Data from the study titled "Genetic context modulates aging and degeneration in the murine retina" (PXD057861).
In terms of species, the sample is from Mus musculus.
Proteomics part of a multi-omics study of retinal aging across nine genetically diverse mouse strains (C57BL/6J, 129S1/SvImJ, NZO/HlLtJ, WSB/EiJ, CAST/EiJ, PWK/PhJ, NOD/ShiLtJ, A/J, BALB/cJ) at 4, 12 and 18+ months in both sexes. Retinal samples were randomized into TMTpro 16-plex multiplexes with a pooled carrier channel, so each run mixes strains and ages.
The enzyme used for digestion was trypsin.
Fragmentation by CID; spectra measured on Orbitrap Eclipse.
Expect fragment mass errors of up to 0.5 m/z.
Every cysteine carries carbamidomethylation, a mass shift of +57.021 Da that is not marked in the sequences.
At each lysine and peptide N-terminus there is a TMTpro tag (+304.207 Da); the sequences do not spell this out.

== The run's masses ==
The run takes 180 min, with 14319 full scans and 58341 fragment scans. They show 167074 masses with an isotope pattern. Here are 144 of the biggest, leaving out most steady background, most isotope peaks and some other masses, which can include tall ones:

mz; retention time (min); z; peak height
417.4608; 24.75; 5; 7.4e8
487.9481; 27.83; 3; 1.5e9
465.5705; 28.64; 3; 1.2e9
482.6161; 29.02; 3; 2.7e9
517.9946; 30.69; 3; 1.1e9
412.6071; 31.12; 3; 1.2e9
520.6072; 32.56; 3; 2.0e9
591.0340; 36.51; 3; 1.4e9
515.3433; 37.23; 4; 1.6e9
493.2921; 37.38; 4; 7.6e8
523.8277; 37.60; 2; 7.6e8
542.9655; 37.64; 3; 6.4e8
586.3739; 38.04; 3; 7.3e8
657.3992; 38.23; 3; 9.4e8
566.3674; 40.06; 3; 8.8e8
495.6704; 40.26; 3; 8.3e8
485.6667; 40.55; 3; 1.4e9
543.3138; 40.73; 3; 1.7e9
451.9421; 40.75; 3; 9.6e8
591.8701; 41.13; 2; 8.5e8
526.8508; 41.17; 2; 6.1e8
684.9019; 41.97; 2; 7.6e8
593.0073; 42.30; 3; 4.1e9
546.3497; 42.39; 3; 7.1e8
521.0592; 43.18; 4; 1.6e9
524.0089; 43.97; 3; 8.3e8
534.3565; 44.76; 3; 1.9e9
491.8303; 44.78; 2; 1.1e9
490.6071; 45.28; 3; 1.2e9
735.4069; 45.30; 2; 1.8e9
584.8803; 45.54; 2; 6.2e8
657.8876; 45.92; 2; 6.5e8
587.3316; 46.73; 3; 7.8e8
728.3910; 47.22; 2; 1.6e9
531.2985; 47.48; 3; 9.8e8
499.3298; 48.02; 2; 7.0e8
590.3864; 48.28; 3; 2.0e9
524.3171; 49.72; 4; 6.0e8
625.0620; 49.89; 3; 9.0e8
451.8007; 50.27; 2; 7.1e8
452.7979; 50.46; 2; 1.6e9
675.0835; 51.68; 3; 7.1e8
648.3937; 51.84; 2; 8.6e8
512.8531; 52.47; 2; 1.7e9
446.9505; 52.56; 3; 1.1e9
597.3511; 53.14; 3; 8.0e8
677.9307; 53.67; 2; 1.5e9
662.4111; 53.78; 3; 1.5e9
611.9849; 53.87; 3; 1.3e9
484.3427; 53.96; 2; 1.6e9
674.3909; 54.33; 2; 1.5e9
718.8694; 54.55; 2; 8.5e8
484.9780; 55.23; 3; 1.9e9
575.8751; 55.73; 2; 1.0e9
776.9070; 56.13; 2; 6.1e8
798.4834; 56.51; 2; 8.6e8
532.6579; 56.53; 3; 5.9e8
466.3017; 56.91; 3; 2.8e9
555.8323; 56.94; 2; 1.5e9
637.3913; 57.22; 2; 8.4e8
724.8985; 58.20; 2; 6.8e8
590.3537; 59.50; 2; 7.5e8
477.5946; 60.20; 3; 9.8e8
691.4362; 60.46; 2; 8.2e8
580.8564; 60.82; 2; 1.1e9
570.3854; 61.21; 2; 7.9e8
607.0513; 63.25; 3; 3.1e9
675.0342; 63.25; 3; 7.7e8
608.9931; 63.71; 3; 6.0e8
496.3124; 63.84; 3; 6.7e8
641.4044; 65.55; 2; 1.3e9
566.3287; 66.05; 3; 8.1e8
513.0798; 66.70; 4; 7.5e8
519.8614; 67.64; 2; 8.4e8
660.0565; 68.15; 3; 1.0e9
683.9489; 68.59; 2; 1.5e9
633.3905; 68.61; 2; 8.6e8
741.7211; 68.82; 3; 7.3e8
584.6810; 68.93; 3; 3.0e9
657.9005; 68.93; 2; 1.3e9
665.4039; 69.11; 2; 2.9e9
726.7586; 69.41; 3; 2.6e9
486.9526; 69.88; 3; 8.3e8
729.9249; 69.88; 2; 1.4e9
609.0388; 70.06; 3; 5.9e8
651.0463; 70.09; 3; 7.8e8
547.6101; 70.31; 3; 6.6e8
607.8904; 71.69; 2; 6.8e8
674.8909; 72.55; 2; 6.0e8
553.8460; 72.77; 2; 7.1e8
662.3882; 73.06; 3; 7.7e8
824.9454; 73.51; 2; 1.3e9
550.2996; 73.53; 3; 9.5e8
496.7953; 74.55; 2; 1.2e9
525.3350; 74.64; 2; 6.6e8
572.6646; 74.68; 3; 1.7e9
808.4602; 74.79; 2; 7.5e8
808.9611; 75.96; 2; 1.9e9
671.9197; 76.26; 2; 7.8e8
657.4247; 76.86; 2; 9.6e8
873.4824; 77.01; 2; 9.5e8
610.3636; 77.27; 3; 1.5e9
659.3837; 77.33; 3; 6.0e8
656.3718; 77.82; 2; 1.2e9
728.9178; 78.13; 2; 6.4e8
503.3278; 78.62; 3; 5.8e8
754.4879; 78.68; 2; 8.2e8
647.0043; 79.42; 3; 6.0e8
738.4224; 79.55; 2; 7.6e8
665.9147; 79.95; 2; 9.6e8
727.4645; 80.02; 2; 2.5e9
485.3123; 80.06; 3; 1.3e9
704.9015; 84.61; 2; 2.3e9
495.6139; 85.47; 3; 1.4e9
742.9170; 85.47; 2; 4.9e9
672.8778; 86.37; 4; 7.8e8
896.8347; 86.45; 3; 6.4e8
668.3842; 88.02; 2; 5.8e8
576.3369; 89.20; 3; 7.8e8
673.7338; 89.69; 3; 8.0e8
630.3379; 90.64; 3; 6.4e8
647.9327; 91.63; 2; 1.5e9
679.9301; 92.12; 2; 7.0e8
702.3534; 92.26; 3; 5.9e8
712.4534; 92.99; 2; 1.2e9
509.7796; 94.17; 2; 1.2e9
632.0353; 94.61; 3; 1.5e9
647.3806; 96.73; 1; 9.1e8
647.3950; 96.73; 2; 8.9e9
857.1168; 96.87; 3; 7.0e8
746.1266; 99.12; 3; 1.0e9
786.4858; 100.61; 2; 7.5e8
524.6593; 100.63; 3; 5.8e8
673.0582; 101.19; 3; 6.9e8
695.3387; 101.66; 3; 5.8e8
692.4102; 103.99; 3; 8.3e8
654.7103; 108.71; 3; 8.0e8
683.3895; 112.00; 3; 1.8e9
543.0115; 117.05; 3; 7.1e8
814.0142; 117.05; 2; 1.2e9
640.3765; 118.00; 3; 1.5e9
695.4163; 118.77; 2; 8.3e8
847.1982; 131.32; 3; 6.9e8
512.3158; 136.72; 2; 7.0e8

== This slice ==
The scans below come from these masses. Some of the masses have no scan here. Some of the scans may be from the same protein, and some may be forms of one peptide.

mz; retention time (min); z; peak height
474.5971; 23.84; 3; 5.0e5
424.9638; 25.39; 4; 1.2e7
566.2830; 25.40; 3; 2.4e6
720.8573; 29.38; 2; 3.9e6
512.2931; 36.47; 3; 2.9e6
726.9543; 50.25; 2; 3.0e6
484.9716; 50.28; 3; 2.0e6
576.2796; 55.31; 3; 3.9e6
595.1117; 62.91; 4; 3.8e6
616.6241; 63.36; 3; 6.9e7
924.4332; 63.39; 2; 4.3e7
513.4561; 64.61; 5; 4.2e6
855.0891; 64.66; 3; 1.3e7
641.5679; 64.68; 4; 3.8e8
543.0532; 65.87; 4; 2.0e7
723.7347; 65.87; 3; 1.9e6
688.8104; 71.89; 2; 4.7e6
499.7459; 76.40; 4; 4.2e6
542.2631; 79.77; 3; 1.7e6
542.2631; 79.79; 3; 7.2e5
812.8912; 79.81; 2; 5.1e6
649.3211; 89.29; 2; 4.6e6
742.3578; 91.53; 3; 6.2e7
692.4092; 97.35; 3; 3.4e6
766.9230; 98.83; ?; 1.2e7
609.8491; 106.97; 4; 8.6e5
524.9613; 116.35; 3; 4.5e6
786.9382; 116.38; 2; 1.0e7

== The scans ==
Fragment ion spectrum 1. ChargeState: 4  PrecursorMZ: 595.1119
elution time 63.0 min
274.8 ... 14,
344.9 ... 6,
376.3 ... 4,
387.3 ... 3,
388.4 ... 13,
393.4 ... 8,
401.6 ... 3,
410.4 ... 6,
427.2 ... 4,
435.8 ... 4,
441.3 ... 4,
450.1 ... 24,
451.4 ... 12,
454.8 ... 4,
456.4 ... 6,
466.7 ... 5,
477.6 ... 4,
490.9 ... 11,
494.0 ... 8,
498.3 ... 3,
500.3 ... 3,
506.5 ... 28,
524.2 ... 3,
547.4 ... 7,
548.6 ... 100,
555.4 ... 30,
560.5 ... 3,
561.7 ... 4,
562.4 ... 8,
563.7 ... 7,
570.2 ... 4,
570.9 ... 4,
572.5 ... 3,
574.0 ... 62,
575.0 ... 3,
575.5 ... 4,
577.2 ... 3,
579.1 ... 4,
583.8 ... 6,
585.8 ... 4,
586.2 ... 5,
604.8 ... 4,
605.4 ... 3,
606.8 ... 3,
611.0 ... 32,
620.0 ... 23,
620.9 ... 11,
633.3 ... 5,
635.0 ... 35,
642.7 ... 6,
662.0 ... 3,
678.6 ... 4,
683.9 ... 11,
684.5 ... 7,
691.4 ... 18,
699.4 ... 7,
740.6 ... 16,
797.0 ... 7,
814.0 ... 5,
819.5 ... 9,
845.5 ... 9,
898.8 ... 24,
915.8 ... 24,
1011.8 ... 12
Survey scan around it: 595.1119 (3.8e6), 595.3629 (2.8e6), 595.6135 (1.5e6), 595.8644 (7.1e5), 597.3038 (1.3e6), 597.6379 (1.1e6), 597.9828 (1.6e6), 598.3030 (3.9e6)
Ions assigned: y1+ at 451.4, y2+ at 548.6, y2++ at 274.8, y3++ at 490.9, y4++ at 555.4, y5++ at 620.0, y6++ at 683.9, y7++ at 740.6, y9++ at 845.5, b1+ at 376.3, b2+ at 477.6, b5++ at 393.4, b6+ at 898.8, b6++ at 450.1, b7+ at 1011.8, b7++ at 506.5, b9++ at 635.0, b11++ at 915.8
Potential peptides:
- ATNPPIIQEEKPK 99%

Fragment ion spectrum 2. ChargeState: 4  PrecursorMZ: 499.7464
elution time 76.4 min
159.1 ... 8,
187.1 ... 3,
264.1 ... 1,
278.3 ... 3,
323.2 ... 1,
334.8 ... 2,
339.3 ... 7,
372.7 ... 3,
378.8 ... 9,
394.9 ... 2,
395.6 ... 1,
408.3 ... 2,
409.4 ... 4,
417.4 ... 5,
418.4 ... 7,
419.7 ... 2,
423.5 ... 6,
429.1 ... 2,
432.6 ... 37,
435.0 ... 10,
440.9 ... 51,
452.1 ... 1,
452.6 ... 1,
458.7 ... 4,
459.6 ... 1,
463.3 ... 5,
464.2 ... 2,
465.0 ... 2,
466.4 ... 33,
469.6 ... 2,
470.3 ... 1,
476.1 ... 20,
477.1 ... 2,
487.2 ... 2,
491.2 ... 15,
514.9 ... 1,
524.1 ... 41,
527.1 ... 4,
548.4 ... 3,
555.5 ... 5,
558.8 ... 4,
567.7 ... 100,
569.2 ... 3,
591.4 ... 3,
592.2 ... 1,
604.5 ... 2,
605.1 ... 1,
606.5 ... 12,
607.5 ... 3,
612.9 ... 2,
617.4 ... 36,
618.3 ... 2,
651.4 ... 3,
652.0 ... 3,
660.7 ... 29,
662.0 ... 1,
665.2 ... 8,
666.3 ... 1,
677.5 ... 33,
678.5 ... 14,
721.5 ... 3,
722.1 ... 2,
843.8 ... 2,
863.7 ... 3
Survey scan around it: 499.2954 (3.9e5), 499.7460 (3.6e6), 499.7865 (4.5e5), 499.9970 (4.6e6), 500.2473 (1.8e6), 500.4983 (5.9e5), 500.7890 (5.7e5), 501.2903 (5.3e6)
Ions assigned: y3+ at 417.4, y9++ at 524.1, y10++ at 567.7, y10+++ at 378.8, y11++ at 660.7, y11+++ at 440.9, b1+ at 491.2, b2+ at 606.5, b3+ at 677.5, b4+ at 863.7, b4++ at 432.6, b5++ at 476.1, a1+ at 463.3, imm W at 159.1, b2+ iso1 at 607.5, b3+ iso1 at 678.5
Potential peptides:
- WDAWSGSNAYHIER 98%

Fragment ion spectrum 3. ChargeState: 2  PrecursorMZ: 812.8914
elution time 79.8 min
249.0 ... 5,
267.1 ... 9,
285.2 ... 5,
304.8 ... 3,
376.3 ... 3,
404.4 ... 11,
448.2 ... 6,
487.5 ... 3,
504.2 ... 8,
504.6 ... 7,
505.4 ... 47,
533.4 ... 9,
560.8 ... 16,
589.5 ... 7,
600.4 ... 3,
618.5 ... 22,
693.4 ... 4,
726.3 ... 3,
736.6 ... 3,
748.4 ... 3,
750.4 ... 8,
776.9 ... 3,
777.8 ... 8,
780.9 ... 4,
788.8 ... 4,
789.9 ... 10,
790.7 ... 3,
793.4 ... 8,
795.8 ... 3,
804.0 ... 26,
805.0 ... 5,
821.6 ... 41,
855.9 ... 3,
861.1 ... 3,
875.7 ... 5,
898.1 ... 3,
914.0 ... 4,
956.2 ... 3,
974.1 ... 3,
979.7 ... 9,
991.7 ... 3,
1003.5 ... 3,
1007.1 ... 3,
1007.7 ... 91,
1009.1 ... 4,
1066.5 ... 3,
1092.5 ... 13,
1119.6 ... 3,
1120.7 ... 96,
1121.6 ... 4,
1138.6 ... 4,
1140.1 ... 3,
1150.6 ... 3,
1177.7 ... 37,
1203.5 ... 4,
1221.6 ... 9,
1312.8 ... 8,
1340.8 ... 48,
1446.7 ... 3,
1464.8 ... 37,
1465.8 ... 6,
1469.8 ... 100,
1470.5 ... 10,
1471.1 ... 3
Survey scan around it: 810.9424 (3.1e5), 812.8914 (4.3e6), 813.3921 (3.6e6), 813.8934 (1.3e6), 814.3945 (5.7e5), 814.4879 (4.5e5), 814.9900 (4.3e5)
Ions assigned: y2+ at 285.2, y3+ at 448.2, y5+ at 618.5, y9+ at 1092.5, y10+ at 1221.6, b1+ at 404.4, b2+ at 533.4, b3+ at 693.4, b4+ at 750.4, b5+ at 821.6, b6+ at 1007.7, b7+ at 1120.7, b8+ at 1177.7, b9+ at 1340.8, b10+ at 1469.8, y2-H2O+ at 267.1, y5-H2O+ at 600.4, y10-H2O+ at 1203.5, a1+ at 376.3, a6+ at 979.7, a9+ at 1312.8, a2+ or y4+ at 505.4, p-H2O++ at 804.0, b7+ iso1 at 1121.6
Potential peptides:
- VECGAWIGYEH 99%

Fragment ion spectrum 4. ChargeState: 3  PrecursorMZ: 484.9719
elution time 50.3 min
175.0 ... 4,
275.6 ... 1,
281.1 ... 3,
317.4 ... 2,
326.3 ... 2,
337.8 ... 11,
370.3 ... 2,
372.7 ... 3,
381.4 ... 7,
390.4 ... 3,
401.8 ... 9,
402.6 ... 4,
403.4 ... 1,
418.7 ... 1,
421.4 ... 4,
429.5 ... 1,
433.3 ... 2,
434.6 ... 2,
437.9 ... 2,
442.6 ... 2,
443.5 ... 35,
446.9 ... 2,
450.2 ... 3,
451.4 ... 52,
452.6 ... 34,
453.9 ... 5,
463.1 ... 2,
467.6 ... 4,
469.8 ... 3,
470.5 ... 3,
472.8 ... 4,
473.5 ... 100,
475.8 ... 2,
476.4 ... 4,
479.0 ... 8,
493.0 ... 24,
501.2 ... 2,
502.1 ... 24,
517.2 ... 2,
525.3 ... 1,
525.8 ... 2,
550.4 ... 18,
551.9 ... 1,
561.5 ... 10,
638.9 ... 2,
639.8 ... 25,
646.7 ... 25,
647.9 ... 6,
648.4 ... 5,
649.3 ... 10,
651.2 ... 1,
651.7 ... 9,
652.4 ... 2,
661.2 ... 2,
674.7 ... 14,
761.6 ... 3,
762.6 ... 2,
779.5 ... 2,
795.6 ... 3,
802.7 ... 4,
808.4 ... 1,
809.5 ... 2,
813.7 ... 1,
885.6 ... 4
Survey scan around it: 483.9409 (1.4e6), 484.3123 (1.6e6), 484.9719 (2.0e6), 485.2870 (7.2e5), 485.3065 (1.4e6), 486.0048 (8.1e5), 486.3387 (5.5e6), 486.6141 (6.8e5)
Ions assigned: y1+ at 451.4, y2+ at 550.4, y3+ at 651.7, y4++ at 390.4, b1+ at 433.3, b2+ at 561.5, b3+ at 674.7, b3++ at 337.8, b4+ at 802.7, b4++ at 401.8, b5-H2O+ at 885.6, b5-H2O++ at 443.5, b6-H2O++ at 493.0, a3+ at 646.7, b6++ or y6-H2O++ at 502.1, p-H2O+++ at 479.0
Potential peptides:
- QQLQTVK 99%

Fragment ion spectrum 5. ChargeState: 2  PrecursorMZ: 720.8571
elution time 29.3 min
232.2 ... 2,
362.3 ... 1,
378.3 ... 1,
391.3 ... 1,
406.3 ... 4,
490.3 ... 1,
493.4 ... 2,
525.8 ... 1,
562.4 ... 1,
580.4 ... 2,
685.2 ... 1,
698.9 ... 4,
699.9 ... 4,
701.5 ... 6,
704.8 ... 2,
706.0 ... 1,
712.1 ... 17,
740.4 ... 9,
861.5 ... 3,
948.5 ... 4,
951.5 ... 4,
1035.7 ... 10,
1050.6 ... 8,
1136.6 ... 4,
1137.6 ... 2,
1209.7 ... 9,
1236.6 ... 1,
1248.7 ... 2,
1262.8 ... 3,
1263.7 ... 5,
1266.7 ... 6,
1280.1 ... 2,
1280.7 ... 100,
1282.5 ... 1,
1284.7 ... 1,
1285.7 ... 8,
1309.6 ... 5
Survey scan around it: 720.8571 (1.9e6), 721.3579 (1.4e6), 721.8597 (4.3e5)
Ions assigned: y3+ at 391.3, y4+ at 490.3, y6+ at 701.5, y7+ at 861.5, y8+ at 948.5, y9+ at 1035.7, b1+ at 406.3, b2+ at 493.4, b3+ at 580.4, b4+ at 740.4, b6+ at 951.5, b7+ at 1050.6, b9+ at 1266.7, b3-H2O+ at 562.4, b9-H2O+ at 1248.7, a1+ at 378.3, p-H2O++ at 712.1
Potential peptides:
- TSSCPNVSER 99%

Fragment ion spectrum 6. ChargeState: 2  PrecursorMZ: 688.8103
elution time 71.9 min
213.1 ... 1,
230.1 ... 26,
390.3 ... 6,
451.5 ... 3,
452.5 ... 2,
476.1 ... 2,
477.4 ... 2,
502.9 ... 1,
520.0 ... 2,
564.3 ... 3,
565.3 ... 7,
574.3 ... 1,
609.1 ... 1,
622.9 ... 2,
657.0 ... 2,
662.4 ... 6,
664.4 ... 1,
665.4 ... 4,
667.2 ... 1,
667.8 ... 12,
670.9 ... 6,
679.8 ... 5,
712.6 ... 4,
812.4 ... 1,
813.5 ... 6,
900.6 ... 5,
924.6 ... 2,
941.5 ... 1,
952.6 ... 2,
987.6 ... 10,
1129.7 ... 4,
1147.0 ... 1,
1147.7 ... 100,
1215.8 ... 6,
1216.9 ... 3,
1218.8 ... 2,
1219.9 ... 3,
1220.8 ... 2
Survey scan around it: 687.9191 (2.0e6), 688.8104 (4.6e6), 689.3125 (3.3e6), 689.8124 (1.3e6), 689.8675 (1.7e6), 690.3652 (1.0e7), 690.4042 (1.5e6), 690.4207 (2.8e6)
Ions assigned: y2+ at 230.1, y3+ at 390.3, y4+ at 477.4, y5+ at 564.3, y6+ at 665.4, b2+ at 565.3, b3+ at 712.6, b4+ at 813.5, b5+ at 900.6, b6+ at 987.6, b7+ at 1147.7, b7-H2O+ at 1129.7
Potential peptides:
- MEFTSSCPN 99%

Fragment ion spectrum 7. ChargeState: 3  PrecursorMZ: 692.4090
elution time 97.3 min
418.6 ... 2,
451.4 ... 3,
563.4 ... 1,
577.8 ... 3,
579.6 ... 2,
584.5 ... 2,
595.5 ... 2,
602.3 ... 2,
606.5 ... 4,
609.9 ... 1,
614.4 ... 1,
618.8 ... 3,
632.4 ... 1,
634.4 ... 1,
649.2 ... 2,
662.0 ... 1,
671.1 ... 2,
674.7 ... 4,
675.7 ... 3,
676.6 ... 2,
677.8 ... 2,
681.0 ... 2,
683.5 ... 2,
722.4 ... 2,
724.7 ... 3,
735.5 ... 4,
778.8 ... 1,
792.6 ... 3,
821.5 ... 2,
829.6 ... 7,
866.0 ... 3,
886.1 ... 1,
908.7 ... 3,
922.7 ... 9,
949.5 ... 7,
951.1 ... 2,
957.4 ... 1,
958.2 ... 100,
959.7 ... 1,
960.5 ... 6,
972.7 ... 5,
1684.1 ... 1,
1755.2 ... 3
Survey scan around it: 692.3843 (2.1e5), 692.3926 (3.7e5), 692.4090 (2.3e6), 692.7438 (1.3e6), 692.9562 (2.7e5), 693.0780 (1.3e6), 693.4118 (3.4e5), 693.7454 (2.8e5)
Ions assigned: y5+ at 606.5, y7++ at 584.5, y8++ at 649.2, y11++ at 829.6, b5+ at 908.7, b8++ at 792.6, b9++ at 866.0, b10++ at 922.7, b11++ at 951.1
Potential peptides:
- ITIFEKENFIGR 99%

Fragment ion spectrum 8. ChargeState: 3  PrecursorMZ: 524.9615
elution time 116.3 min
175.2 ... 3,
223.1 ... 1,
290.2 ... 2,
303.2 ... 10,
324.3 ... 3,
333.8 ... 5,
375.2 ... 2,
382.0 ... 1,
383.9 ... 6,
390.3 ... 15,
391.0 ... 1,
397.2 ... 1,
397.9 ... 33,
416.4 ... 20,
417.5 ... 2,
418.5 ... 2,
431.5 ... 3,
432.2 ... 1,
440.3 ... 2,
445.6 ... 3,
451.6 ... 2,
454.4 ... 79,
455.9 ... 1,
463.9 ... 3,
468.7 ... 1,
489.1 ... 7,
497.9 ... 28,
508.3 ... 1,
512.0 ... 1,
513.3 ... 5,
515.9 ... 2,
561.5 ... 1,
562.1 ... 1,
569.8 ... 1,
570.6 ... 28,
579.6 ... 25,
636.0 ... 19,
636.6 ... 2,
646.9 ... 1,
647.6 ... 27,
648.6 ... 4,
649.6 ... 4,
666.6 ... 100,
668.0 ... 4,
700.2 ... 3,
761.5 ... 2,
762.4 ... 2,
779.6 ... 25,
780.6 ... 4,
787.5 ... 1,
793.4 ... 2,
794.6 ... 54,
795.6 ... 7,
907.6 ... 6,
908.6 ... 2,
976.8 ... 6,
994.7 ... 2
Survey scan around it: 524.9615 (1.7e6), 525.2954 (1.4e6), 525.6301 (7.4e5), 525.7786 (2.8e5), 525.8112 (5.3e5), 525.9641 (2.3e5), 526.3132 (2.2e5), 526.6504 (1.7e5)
Ions assigned: y1+ at 175.2, y2+ at 303.2, y3+ at 416.4, y5+ at 666.6, y5++ at 333.8, y6+ at 779.6, y6++ at 390.3, y7++ at 463.9, b3+ at 647.6, b4+ at 794.6, b4++ at 397.9, b5+ at 907.6, b5++ at 454.4, b6+ at 994.7, b6++ at 497.9, b8++ at 636.0, b9++ at 700.2, b5-H2O++ at 445.6, b6-H2O+ at 976.8, b6-H2O++ at 489.1, b7-H2O++ at 570.6, y4+ or b7++ at 579.6, y3+ iso1 at 417.5, b3+ iso1 at 648.6, y6+ iso1 at 780.6, b4+ iso1 at 795.6, b5+ iso1 at 908.6
Potential peptides:
- LNDFISYLQR 99%

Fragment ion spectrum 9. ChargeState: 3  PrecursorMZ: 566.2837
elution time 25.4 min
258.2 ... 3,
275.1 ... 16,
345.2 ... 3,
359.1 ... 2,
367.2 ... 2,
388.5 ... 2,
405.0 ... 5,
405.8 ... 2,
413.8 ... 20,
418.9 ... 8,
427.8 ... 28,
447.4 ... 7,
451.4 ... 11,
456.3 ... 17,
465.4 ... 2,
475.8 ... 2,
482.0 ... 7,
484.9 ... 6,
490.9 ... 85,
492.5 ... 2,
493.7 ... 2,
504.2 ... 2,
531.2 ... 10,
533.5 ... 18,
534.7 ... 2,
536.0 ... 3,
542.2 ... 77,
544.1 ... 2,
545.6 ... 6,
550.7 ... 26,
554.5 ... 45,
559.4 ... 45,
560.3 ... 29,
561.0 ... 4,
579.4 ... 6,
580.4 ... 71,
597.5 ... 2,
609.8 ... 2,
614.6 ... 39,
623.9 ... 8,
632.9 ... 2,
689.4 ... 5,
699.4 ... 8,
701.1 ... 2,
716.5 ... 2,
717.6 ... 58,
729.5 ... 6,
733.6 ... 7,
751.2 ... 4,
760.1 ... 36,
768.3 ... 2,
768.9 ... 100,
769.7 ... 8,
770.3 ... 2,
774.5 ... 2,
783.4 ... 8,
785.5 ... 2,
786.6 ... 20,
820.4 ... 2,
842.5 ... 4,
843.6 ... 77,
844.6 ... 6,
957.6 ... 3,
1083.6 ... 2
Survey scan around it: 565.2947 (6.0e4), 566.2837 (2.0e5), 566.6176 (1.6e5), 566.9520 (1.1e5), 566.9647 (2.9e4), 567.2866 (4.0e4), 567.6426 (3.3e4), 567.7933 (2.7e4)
Ions assigned: y1+ at 451.4, y2+ at 614.6, y3+ at 729.5, y4+ at 786.6, y5+ at 843.6, y6++ at 490.9, y7++ at 559.4, b1+ at 465.4, b2+ at 580.4, b3+ at 717.6, b4++ at 427.8, b5++ at 456.3, b6++ at 484.9, b7+ at 1083.6, b7++ at 542.2, b8++ at 623.9, y7-H2O++ at 550.7, b3-H2O+ at 699.4, b4-H2O++ at 418.9, b5-H2O++ at 447.4, b7-H2O++ at 533.5, a3+ at 689.4, y5+ iso1 at 844.6
Potential peptides:
- CDHHGGDYK 99%

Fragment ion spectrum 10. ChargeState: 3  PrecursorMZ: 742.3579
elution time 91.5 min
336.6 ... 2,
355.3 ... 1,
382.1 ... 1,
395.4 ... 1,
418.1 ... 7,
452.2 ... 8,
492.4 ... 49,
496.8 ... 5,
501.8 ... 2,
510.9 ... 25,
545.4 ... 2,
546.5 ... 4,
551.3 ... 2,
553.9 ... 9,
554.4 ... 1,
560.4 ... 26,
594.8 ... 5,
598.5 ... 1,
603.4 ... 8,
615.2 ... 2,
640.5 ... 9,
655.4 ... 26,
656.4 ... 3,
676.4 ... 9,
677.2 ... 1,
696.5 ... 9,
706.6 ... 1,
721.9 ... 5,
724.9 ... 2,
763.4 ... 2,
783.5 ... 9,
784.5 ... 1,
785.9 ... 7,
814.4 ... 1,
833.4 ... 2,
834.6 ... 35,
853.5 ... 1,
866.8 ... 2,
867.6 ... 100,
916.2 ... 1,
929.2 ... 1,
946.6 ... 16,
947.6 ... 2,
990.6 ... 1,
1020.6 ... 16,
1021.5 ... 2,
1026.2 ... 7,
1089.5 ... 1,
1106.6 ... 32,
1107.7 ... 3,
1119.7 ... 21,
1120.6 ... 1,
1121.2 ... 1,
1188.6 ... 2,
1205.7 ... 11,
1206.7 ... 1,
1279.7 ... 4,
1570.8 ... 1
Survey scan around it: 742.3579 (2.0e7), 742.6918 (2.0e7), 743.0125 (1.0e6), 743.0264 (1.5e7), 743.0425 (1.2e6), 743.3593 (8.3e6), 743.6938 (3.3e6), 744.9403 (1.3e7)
Ions assigned: y4+ at 492.4, y5+ at 655.4, y6+ at 783.5, y7+ at 946.6, y8+ at 1106.6, y8++ at 553.9, y9+ at 1205.7, y9++ at 603.4, y10++ at 696.5, b2+ at 546.5, b4+ at 763.4, b5+ at 834.6, b6+ at 1020.6, b6++ at 510.9, b7+ at 1119.7, b7++ at 560.4, b8+ at 1279.7, b8++ at 640.5, b9++ at 721.9, b10++ at 785.9, b11++ at 867.6, b14++ at 1026.2, y5+ iso1 at 656.4, y6+ iso1 at 784.5, y7+ iso1 at 947.6, b6+ iso1 at 1021.5, y8+ iso1 at 1107.7, b7+ iso1 at 1120.6, y9+ iso1 at 1206.7
Potential peptides:
- IQCGAWVCYQYPGYR 99%

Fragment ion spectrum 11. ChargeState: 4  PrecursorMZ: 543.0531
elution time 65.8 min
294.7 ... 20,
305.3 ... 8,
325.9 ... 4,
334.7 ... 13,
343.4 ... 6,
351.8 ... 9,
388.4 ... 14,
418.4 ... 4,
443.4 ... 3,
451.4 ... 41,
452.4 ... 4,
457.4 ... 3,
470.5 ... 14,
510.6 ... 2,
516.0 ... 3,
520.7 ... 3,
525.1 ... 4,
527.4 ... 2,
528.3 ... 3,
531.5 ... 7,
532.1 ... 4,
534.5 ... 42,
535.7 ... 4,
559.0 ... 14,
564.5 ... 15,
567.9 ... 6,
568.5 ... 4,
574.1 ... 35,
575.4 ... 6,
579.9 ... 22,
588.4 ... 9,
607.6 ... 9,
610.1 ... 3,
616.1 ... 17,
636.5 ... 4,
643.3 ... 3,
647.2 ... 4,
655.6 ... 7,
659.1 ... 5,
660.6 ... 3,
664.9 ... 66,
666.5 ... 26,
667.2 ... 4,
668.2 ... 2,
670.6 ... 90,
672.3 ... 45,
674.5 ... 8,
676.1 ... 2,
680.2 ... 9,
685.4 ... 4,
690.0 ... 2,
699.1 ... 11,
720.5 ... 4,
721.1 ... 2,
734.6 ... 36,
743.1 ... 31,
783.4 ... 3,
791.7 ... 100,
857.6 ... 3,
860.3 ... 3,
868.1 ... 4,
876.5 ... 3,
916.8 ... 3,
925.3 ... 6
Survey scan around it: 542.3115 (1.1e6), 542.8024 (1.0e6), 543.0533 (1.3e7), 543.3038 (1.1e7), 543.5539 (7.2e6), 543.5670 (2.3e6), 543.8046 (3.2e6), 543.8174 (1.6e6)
Ions assigned: y1+ at 451.4, y2+ at 588.4, y2++ at 294.7, y3++ at 351.8, y8++ at 616.1, y12++ at 876.5, b1+ at 418.4, b3+ at 636.5, b4+ at 783.4, b5++ at 470.5, b7++ at 575.4, b9++ at 699.1, b10++ at 734.6, b11++ at 791.7, b12+++ at 574.1, y1+ iso1 at 452.4
Potential peptides:
- LMSFRPICSANHK 99%

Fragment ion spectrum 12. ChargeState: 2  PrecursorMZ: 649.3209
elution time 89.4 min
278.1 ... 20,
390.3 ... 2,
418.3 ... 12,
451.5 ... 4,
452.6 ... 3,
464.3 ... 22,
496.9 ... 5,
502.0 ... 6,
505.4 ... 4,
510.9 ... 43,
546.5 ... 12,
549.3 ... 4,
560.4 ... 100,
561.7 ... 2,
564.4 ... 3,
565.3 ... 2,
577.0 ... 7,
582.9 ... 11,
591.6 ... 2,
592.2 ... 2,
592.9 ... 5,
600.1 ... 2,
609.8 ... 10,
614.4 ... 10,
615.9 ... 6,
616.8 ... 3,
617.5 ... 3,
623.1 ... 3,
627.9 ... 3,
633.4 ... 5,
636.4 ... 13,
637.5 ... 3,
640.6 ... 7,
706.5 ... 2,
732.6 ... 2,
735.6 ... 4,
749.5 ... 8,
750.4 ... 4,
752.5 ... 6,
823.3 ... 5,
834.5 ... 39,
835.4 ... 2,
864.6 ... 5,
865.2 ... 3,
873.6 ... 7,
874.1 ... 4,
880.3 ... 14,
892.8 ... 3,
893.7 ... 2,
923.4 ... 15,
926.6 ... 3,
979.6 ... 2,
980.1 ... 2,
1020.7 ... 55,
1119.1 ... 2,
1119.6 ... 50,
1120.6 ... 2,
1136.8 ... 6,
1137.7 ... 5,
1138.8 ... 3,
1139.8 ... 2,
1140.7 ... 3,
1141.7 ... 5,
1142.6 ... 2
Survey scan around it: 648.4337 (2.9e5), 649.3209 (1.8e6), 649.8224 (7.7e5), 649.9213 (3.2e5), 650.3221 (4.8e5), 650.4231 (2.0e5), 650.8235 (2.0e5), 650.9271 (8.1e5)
Compared with scan 10, this peptide measures about 927.42 Da lighter. Recurring here: that scan's b2+, b5+, b6+ and b7+. Moved by the same mass: scan 10's y9+ to 278.1 (y2+ here).
Ions assigned: y2+ at 278.1, y3+ at 464.3, y7+ at 880.3, b1+ at 418.3, b2+ at 546.5, b3+ at 706.5, b5+ at 834.5, b6+ at 1020.7, b7+ at 1119.6, a1+ at 390.3, b5+ iso1 at 835.4, b7+ iso1 at 1120.6
Potential peptides:
- IQCGAWVC 99%

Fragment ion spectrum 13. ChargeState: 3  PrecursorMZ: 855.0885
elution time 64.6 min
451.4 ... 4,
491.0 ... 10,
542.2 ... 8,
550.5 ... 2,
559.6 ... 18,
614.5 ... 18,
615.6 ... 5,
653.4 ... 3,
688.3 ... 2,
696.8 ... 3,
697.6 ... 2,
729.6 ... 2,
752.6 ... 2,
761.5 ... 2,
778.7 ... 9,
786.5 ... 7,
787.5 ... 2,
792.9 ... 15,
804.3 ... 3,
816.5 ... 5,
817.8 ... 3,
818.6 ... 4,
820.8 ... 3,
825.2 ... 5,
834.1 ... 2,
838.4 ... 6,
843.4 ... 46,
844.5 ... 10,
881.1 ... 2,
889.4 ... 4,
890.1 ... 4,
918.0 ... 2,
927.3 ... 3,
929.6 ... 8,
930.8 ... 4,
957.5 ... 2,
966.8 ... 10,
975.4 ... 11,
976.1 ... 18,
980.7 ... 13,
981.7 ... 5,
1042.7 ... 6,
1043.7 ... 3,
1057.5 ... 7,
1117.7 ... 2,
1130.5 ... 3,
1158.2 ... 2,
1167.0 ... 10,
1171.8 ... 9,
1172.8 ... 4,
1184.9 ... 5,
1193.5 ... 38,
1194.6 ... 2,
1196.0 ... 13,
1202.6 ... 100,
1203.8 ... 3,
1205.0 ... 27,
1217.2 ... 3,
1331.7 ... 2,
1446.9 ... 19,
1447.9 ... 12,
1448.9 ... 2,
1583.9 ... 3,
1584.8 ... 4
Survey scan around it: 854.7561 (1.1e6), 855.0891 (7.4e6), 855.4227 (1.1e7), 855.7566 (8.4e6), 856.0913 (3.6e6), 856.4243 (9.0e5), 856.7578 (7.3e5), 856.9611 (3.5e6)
Relative to scan 9, this peptide measures about 866.41 Da heavier. The peaks in common include scan 9's y1+, y2+, y3+, y4+, y5+, y6++ and y7++. Moved by the same mass, divided by the ion's charge: scan 9's b1+ to 1331.7 (b8+ here), b2+ to 1446.9 (b9+ here), b3+ to 1583.9 (b10+ here), b6++ to 918.0 (b13++ here), b7++ to 975.4 (b14++ here).
Ions assigned: y1+ at 451.4, y2+ at 614.5, y3+ at 729.6, y4+ at 786.5, y5+ at 843.4, y6+ at 980.7, y6++ at 491.0, y7+ at 1117.7, y7++ at 559.6, b3+ at 653.4, b4+ at 816.5, b5+ at 929.6, b6+ at 1042.7, b7+ at 1171.8, b8+ at 1331.7, b9+ at 1446.9, b10+ at 1583.9, b13++ at 918.0, b14++ at 975.4, b14-H2O++ at 966.8, y2+ iso1 at 615.6, y4+ iso1 at 787.5, y5+ iso1 at 844.5, b5+ iso1 at 930.8, y6+ iso1 at 981.7, b6+ iso1 at 1043.7, b7+ iso1 at 1172.8, b9+ iso1 at 1447.9, b10+ iso1 at 1584.8
Potential peptides:
- GYQYILECDHHGGDYK 99%

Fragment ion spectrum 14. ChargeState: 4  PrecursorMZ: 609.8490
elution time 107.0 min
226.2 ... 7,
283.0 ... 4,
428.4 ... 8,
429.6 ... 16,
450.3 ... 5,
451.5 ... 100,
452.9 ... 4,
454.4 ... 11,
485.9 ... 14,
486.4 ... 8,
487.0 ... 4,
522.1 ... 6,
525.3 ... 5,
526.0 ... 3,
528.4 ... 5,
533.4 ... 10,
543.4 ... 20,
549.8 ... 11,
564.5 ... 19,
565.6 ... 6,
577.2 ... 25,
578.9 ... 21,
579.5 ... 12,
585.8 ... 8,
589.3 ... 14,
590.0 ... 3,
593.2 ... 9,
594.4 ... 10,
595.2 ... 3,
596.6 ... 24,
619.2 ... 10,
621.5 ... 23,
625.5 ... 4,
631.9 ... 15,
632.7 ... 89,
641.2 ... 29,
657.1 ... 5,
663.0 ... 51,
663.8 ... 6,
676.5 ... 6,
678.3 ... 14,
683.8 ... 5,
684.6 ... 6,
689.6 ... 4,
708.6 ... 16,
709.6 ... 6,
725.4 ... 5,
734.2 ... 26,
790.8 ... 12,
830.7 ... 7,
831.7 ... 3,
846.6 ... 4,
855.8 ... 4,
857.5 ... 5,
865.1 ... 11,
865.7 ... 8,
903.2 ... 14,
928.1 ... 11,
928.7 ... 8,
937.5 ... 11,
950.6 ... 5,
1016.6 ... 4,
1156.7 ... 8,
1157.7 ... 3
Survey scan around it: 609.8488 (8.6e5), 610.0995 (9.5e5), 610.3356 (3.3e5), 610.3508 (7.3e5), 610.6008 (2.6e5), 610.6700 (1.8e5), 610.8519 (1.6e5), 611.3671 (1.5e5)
Ions assigned: y1+ at 451.5, y2+ at 564.5, y2++ at 283.0, y3+ at 621.5, y4+ at 708.6, y5+ at 855.8, y5++ at 428.4, y9++ at 641.2, y10++ at 676.5, y11++ at 734.2, y12++ at 790.8, y14++ at 903.2, b3+ at 533.4, b6+ at 857.5, b6++ at 429.6, b9+ at 1156.7, b9++ at 578.9, b14++ at 865.1, b16-H2O++ at 928.1, b4+ or y9-NH3++ at 632.7, y2+ iso1 at 565.6, y4+ iso1 at 709.6, b9+ iso1 at 1157.7
Potential peptides:
- GGNVPQLDAPISQFSGLK 99%

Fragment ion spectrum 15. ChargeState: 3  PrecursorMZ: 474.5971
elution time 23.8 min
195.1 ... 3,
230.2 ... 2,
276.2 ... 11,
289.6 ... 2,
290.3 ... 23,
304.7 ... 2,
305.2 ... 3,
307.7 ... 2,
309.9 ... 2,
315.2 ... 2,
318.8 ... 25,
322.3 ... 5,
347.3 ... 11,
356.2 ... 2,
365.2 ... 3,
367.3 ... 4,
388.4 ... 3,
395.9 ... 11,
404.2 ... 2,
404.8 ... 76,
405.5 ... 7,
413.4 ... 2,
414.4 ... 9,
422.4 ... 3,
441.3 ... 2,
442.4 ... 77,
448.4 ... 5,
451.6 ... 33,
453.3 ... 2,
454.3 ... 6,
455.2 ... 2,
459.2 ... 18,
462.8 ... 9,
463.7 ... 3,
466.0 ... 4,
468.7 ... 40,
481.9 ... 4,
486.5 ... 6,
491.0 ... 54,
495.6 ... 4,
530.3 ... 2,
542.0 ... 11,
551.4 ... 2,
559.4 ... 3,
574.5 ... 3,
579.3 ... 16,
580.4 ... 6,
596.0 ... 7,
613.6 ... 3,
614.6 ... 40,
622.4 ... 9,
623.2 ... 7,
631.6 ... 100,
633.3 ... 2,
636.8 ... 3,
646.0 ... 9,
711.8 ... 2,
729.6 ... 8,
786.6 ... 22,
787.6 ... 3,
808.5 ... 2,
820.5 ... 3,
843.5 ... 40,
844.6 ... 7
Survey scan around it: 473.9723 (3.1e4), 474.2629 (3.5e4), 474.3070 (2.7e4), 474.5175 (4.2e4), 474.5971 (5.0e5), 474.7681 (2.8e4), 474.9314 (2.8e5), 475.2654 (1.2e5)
Compared with scan 9, the neutral mass is about 275.06 Da lighter. Shared peaks include that scan's y1+, y2+, y3+, y4+, y5+ and y6++. Shifted by that mass, divided by the ion's charge: that scan's b3+ to 442.4 (b1+ here), b4++ to 290.3 (b2++ here), b6++ to 347.3 (b4++ here), b7+ to 808.5 (b5+ here), b7++ to 404.8 (b5++ here).
Ions assigned: y1+ at 451.6, y2+ at 614.6, y3+ at 729.6, y4+ at 786.6, y5+ at 843.5, y5++ at 422.4, y6++ at 491.0, b1+ at 442.4, b2+ at 579.3, b2++ at 290.3, b4++ at 347.3, b5+ at 808.5, b5++ at 404.8, b6++ at 486.5, b5-H2O++ at 395.9, a1+ at 414.4, a2+ at 551.4, b3++ or b6-H2O+++ at 318.8, p-H2O+++ at 468.7, b2+ iso1 at 580.4, y4+ iso1 at 787.6, y5+ iso1 at 844.6
Potential peptides:
- HHGGDYK 99%

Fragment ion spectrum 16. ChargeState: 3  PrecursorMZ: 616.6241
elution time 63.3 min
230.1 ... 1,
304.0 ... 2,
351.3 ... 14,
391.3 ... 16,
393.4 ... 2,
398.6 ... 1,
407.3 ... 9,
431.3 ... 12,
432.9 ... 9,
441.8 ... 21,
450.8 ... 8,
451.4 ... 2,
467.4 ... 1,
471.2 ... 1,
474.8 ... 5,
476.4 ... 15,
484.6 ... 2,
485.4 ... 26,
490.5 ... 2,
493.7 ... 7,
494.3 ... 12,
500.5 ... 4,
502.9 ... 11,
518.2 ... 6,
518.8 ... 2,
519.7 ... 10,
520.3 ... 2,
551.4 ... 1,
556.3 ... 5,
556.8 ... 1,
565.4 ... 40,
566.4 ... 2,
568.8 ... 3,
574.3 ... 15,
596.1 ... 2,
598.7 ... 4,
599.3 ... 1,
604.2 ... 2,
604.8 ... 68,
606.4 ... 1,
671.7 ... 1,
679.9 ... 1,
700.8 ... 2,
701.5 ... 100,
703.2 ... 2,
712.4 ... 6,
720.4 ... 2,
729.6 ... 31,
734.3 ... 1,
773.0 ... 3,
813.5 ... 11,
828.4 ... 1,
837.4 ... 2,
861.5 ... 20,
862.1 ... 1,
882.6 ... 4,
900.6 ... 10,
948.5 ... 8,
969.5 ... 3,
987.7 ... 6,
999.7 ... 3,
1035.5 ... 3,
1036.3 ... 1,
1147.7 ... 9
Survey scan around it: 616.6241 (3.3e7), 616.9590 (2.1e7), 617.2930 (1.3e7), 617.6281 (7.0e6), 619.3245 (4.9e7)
Compared with scan 5, this peptide measures about 407.15 Da heavier. Shared peaks include that scan's y3+, y4+, y6+, y7+, y8+ and y9+. Shifted by that mass: that scan's b1+ to 813.5 (b4+ here), b2+ to 900.6 (b5+ here), b3+ to 987.7 (b6+ here), b4+ to 1147.7 (b7+ here).
Ions assigned: y3+ at 391.3, y4+ at 490.5, y6+ at 701.5, y6++ at 351.3, y7+ at 861.5, y7++ at 431.3, y8+ at 948.5, y8++ at 474.8, y9+ at 1035.5, y9++ at 518.2, y10++ at 568.8, b2+ at 565.4, b3+ at 712.4, b4+ at 813.5, b4++ at 407.3, b5+ at 900.6, b5++ at 450.8, b6+ at 987.7, b6++ at 494.3, b7+ at 1147.7, b7++ at 574.3, b10++ at 729.6, b11++ at 773.0, b5-H2O+ at 882.6, b6-H2O+ at 969.5, b6-H2O++ at 485.4, b2+ iso1 at 566.4
Potential peptides:
- MEFTSSCPNVSER 99%

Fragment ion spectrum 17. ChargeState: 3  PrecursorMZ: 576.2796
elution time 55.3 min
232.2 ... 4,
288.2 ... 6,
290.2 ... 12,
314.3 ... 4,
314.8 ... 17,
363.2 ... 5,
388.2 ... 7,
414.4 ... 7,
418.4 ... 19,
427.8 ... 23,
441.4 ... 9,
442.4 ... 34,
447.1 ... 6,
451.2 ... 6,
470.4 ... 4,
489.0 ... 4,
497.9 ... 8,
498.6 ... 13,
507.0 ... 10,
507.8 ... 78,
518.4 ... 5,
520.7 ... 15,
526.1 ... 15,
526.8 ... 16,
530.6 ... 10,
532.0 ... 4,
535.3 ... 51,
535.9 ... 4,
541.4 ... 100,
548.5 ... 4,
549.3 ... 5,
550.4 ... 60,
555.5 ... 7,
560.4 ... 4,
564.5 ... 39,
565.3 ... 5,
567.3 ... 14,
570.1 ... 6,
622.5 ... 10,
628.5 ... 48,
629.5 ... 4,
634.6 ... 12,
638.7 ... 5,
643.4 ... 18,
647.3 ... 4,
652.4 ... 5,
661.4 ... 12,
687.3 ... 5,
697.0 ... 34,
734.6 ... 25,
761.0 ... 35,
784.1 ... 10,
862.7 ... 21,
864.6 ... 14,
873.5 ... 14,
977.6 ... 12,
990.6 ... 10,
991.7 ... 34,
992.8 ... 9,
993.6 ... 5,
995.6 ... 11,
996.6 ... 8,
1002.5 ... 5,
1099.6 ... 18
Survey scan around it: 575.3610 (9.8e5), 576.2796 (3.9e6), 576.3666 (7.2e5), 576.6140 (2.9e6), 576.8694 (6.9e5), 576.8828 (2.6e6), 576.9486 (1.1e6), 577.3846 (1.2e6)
Ions assigned: y7+ at 687.3, y8+ at 873.5, y9+ at 1002.5, y10+ at 1099.6, y10++ at 550.4, y11++ at 643.4, b1+ at 442.4, b2+ at 628.5, b2++ at 314.8, b4++ at 427.8, b6++ at 549.3, b8++ at 661.4, b8+++ at 441.4, b9++ at 697.0, b10++ at 761.0, b10+++ at 507.8, y4-H2O+ at 388.2, y11-H2O++ at 634.6, b8-H2O++ at 652.4, a1+ at 414.4, b11+++ or y10-H2O++ at 541.4, b2+ iso1 at 629.5
Potential peptides:
- HWPEWGSHAQTS 99%

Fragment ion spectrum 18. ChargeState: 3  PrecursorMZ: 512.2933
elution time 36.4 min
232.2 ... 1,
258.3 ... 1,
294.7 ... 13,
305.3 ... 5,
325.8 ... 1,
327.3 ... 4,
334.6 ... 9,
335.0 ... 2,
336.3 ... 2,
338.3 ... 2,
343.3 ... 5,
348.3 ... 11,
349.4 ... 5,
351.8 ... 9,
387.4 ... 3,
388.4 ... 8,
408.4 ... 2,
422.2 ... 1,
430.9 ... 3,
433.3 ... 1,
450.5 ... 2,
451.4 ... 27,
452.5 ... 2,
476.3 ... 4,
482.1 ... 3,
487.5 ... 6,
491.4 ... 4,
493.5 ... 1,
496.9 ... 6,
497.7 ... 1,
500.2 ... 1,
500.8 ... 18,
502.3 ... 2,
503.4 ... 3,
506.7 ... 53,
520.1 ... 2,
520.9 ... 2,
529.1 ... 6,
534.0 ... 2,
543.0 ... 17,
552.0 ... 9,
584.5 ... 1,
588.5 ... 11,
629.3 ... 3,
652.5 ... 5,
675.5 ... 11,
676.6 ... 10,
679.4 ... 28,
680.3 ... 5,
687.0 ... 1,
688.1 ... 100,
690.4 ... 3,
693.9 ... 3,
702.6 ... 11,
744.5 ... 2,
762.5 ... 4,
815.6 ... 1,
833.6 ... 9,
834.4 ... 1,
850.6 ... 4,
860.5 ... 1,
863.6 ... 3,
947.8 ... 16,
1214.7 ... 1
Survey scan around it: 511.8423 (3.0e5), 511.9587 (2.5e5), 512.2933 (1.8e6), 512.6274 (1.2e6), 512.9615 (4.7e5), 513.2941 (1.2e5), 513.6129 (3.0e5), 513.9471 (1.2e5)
Compared with scan 11, this peptide measures about 634.33 Da lighter. The peaks in common include scan 11's y1+, y2+, y2++ and y3++.
Ions assigned: y1+ at 451.4, y2+ at 588.5, y2++ at 294.7, y3+ at 702.6, y3++ at 351.8, y4++ at 387.4, y5++ at 430.9, b3+ at 675.5, b4+ at 762.5, b5+ at 833.6, b6+ at 947.8, b7++ at 543.0, b4-H2O+ at 744.5, b5-H2O++ at 408.4, a2+ at 487.5, p-H2O+++ at 506.7, y1+ iso1 at 452.5, b5+ iso1 at 834.4
Potential peptides:
- PICSANHK 98%

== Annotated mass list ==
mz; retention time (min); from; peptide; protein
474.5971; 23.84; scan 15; HHGGDYK; Cryba1
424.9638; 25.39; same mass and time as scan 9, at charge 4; CDHHGGDYK; Cryba1
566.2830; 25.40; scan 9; CDHHGGDYK; Cryba1
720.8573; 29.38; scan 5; TSSCPNVSER; Cryba1
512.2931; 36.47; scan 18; PICSANHK; Cryba1
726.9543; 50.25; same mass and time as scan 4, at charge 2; QQLQTVK; Cadps
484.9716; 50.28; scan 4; QQLQTVK; Cadps
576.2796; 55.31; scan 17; HWPEWGSHAQTS; Cryba1
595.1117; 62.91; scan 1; ATNPPIIQEEKPK; Pdia3
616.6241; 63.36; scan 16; MEFTSSCPNVSER; Cryba1
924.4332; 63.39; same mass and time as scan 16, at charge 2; MEFTSSCPNVSER; Cryba1
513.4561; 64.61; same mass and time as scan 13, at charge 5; GYQYILECDHHGGDYK; Cryba1
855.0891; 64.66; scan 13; GYQYILECDHHGGDYK; Cryba1
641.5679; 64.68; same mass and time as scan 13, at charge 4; GYQYILECDHHGGDYK; Cryba1
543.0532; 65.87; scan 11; LMSFRPICSANHK; Cryba1
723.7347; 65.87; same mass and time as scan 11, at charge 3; LMSFRPICSANHK; Cryba1
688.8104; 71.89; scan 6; MEFTSSCPN; Cryba1
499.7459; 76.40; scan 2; WDAWSGSNAYHIER; Cryba1
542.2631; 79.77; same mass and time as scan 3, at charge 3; VECGAWIGYEH; Cryba1
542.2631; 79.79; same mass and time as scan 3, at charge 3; VECGAWIGYEH; Cryba1
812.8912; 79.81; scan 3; VECGAWIGYEH; Cryba1
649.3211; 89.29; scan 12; IQCGAWVC; Cryba1
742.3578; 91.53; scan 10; IQCGAWVCYQYPGYR; Cryba1
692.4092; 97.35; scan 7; ITIFEKENFIGR; Cryba1
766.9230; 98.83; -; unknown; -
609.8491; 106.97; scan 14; GGNVPQLDAPISQFSGLK; Cadps
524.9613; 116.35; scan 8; LNDFISYLQR; Pdia3
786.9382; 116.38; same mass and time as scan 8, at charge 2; LNDFISYLQR; Pdia3

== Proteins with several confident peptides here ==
- Scans 1 and 8: 2 peptides of Protein disulfide-isomerase A3 (Pdia3, P27773). These scans cover residues 473-482 and 484-496 of its 505 residues.
- Scans 2, 3, 5, 6, 7, 9, 10, 11, 12, 13, 15, 16, 17 and 18: 14 peptides of Beta-crystallin A1 (Cryba1, P02525). These scans cover residues 29-41, 51-61, 79-105, 109-120 and 146-188 of its 198 residues.
- Scans 4 and 14: 2 peptides of Calcium-dependent secretion activator 1 (Cadps, Q80TJ1). These scans cover residues 149-155 and 640-657 of its 1355 residues.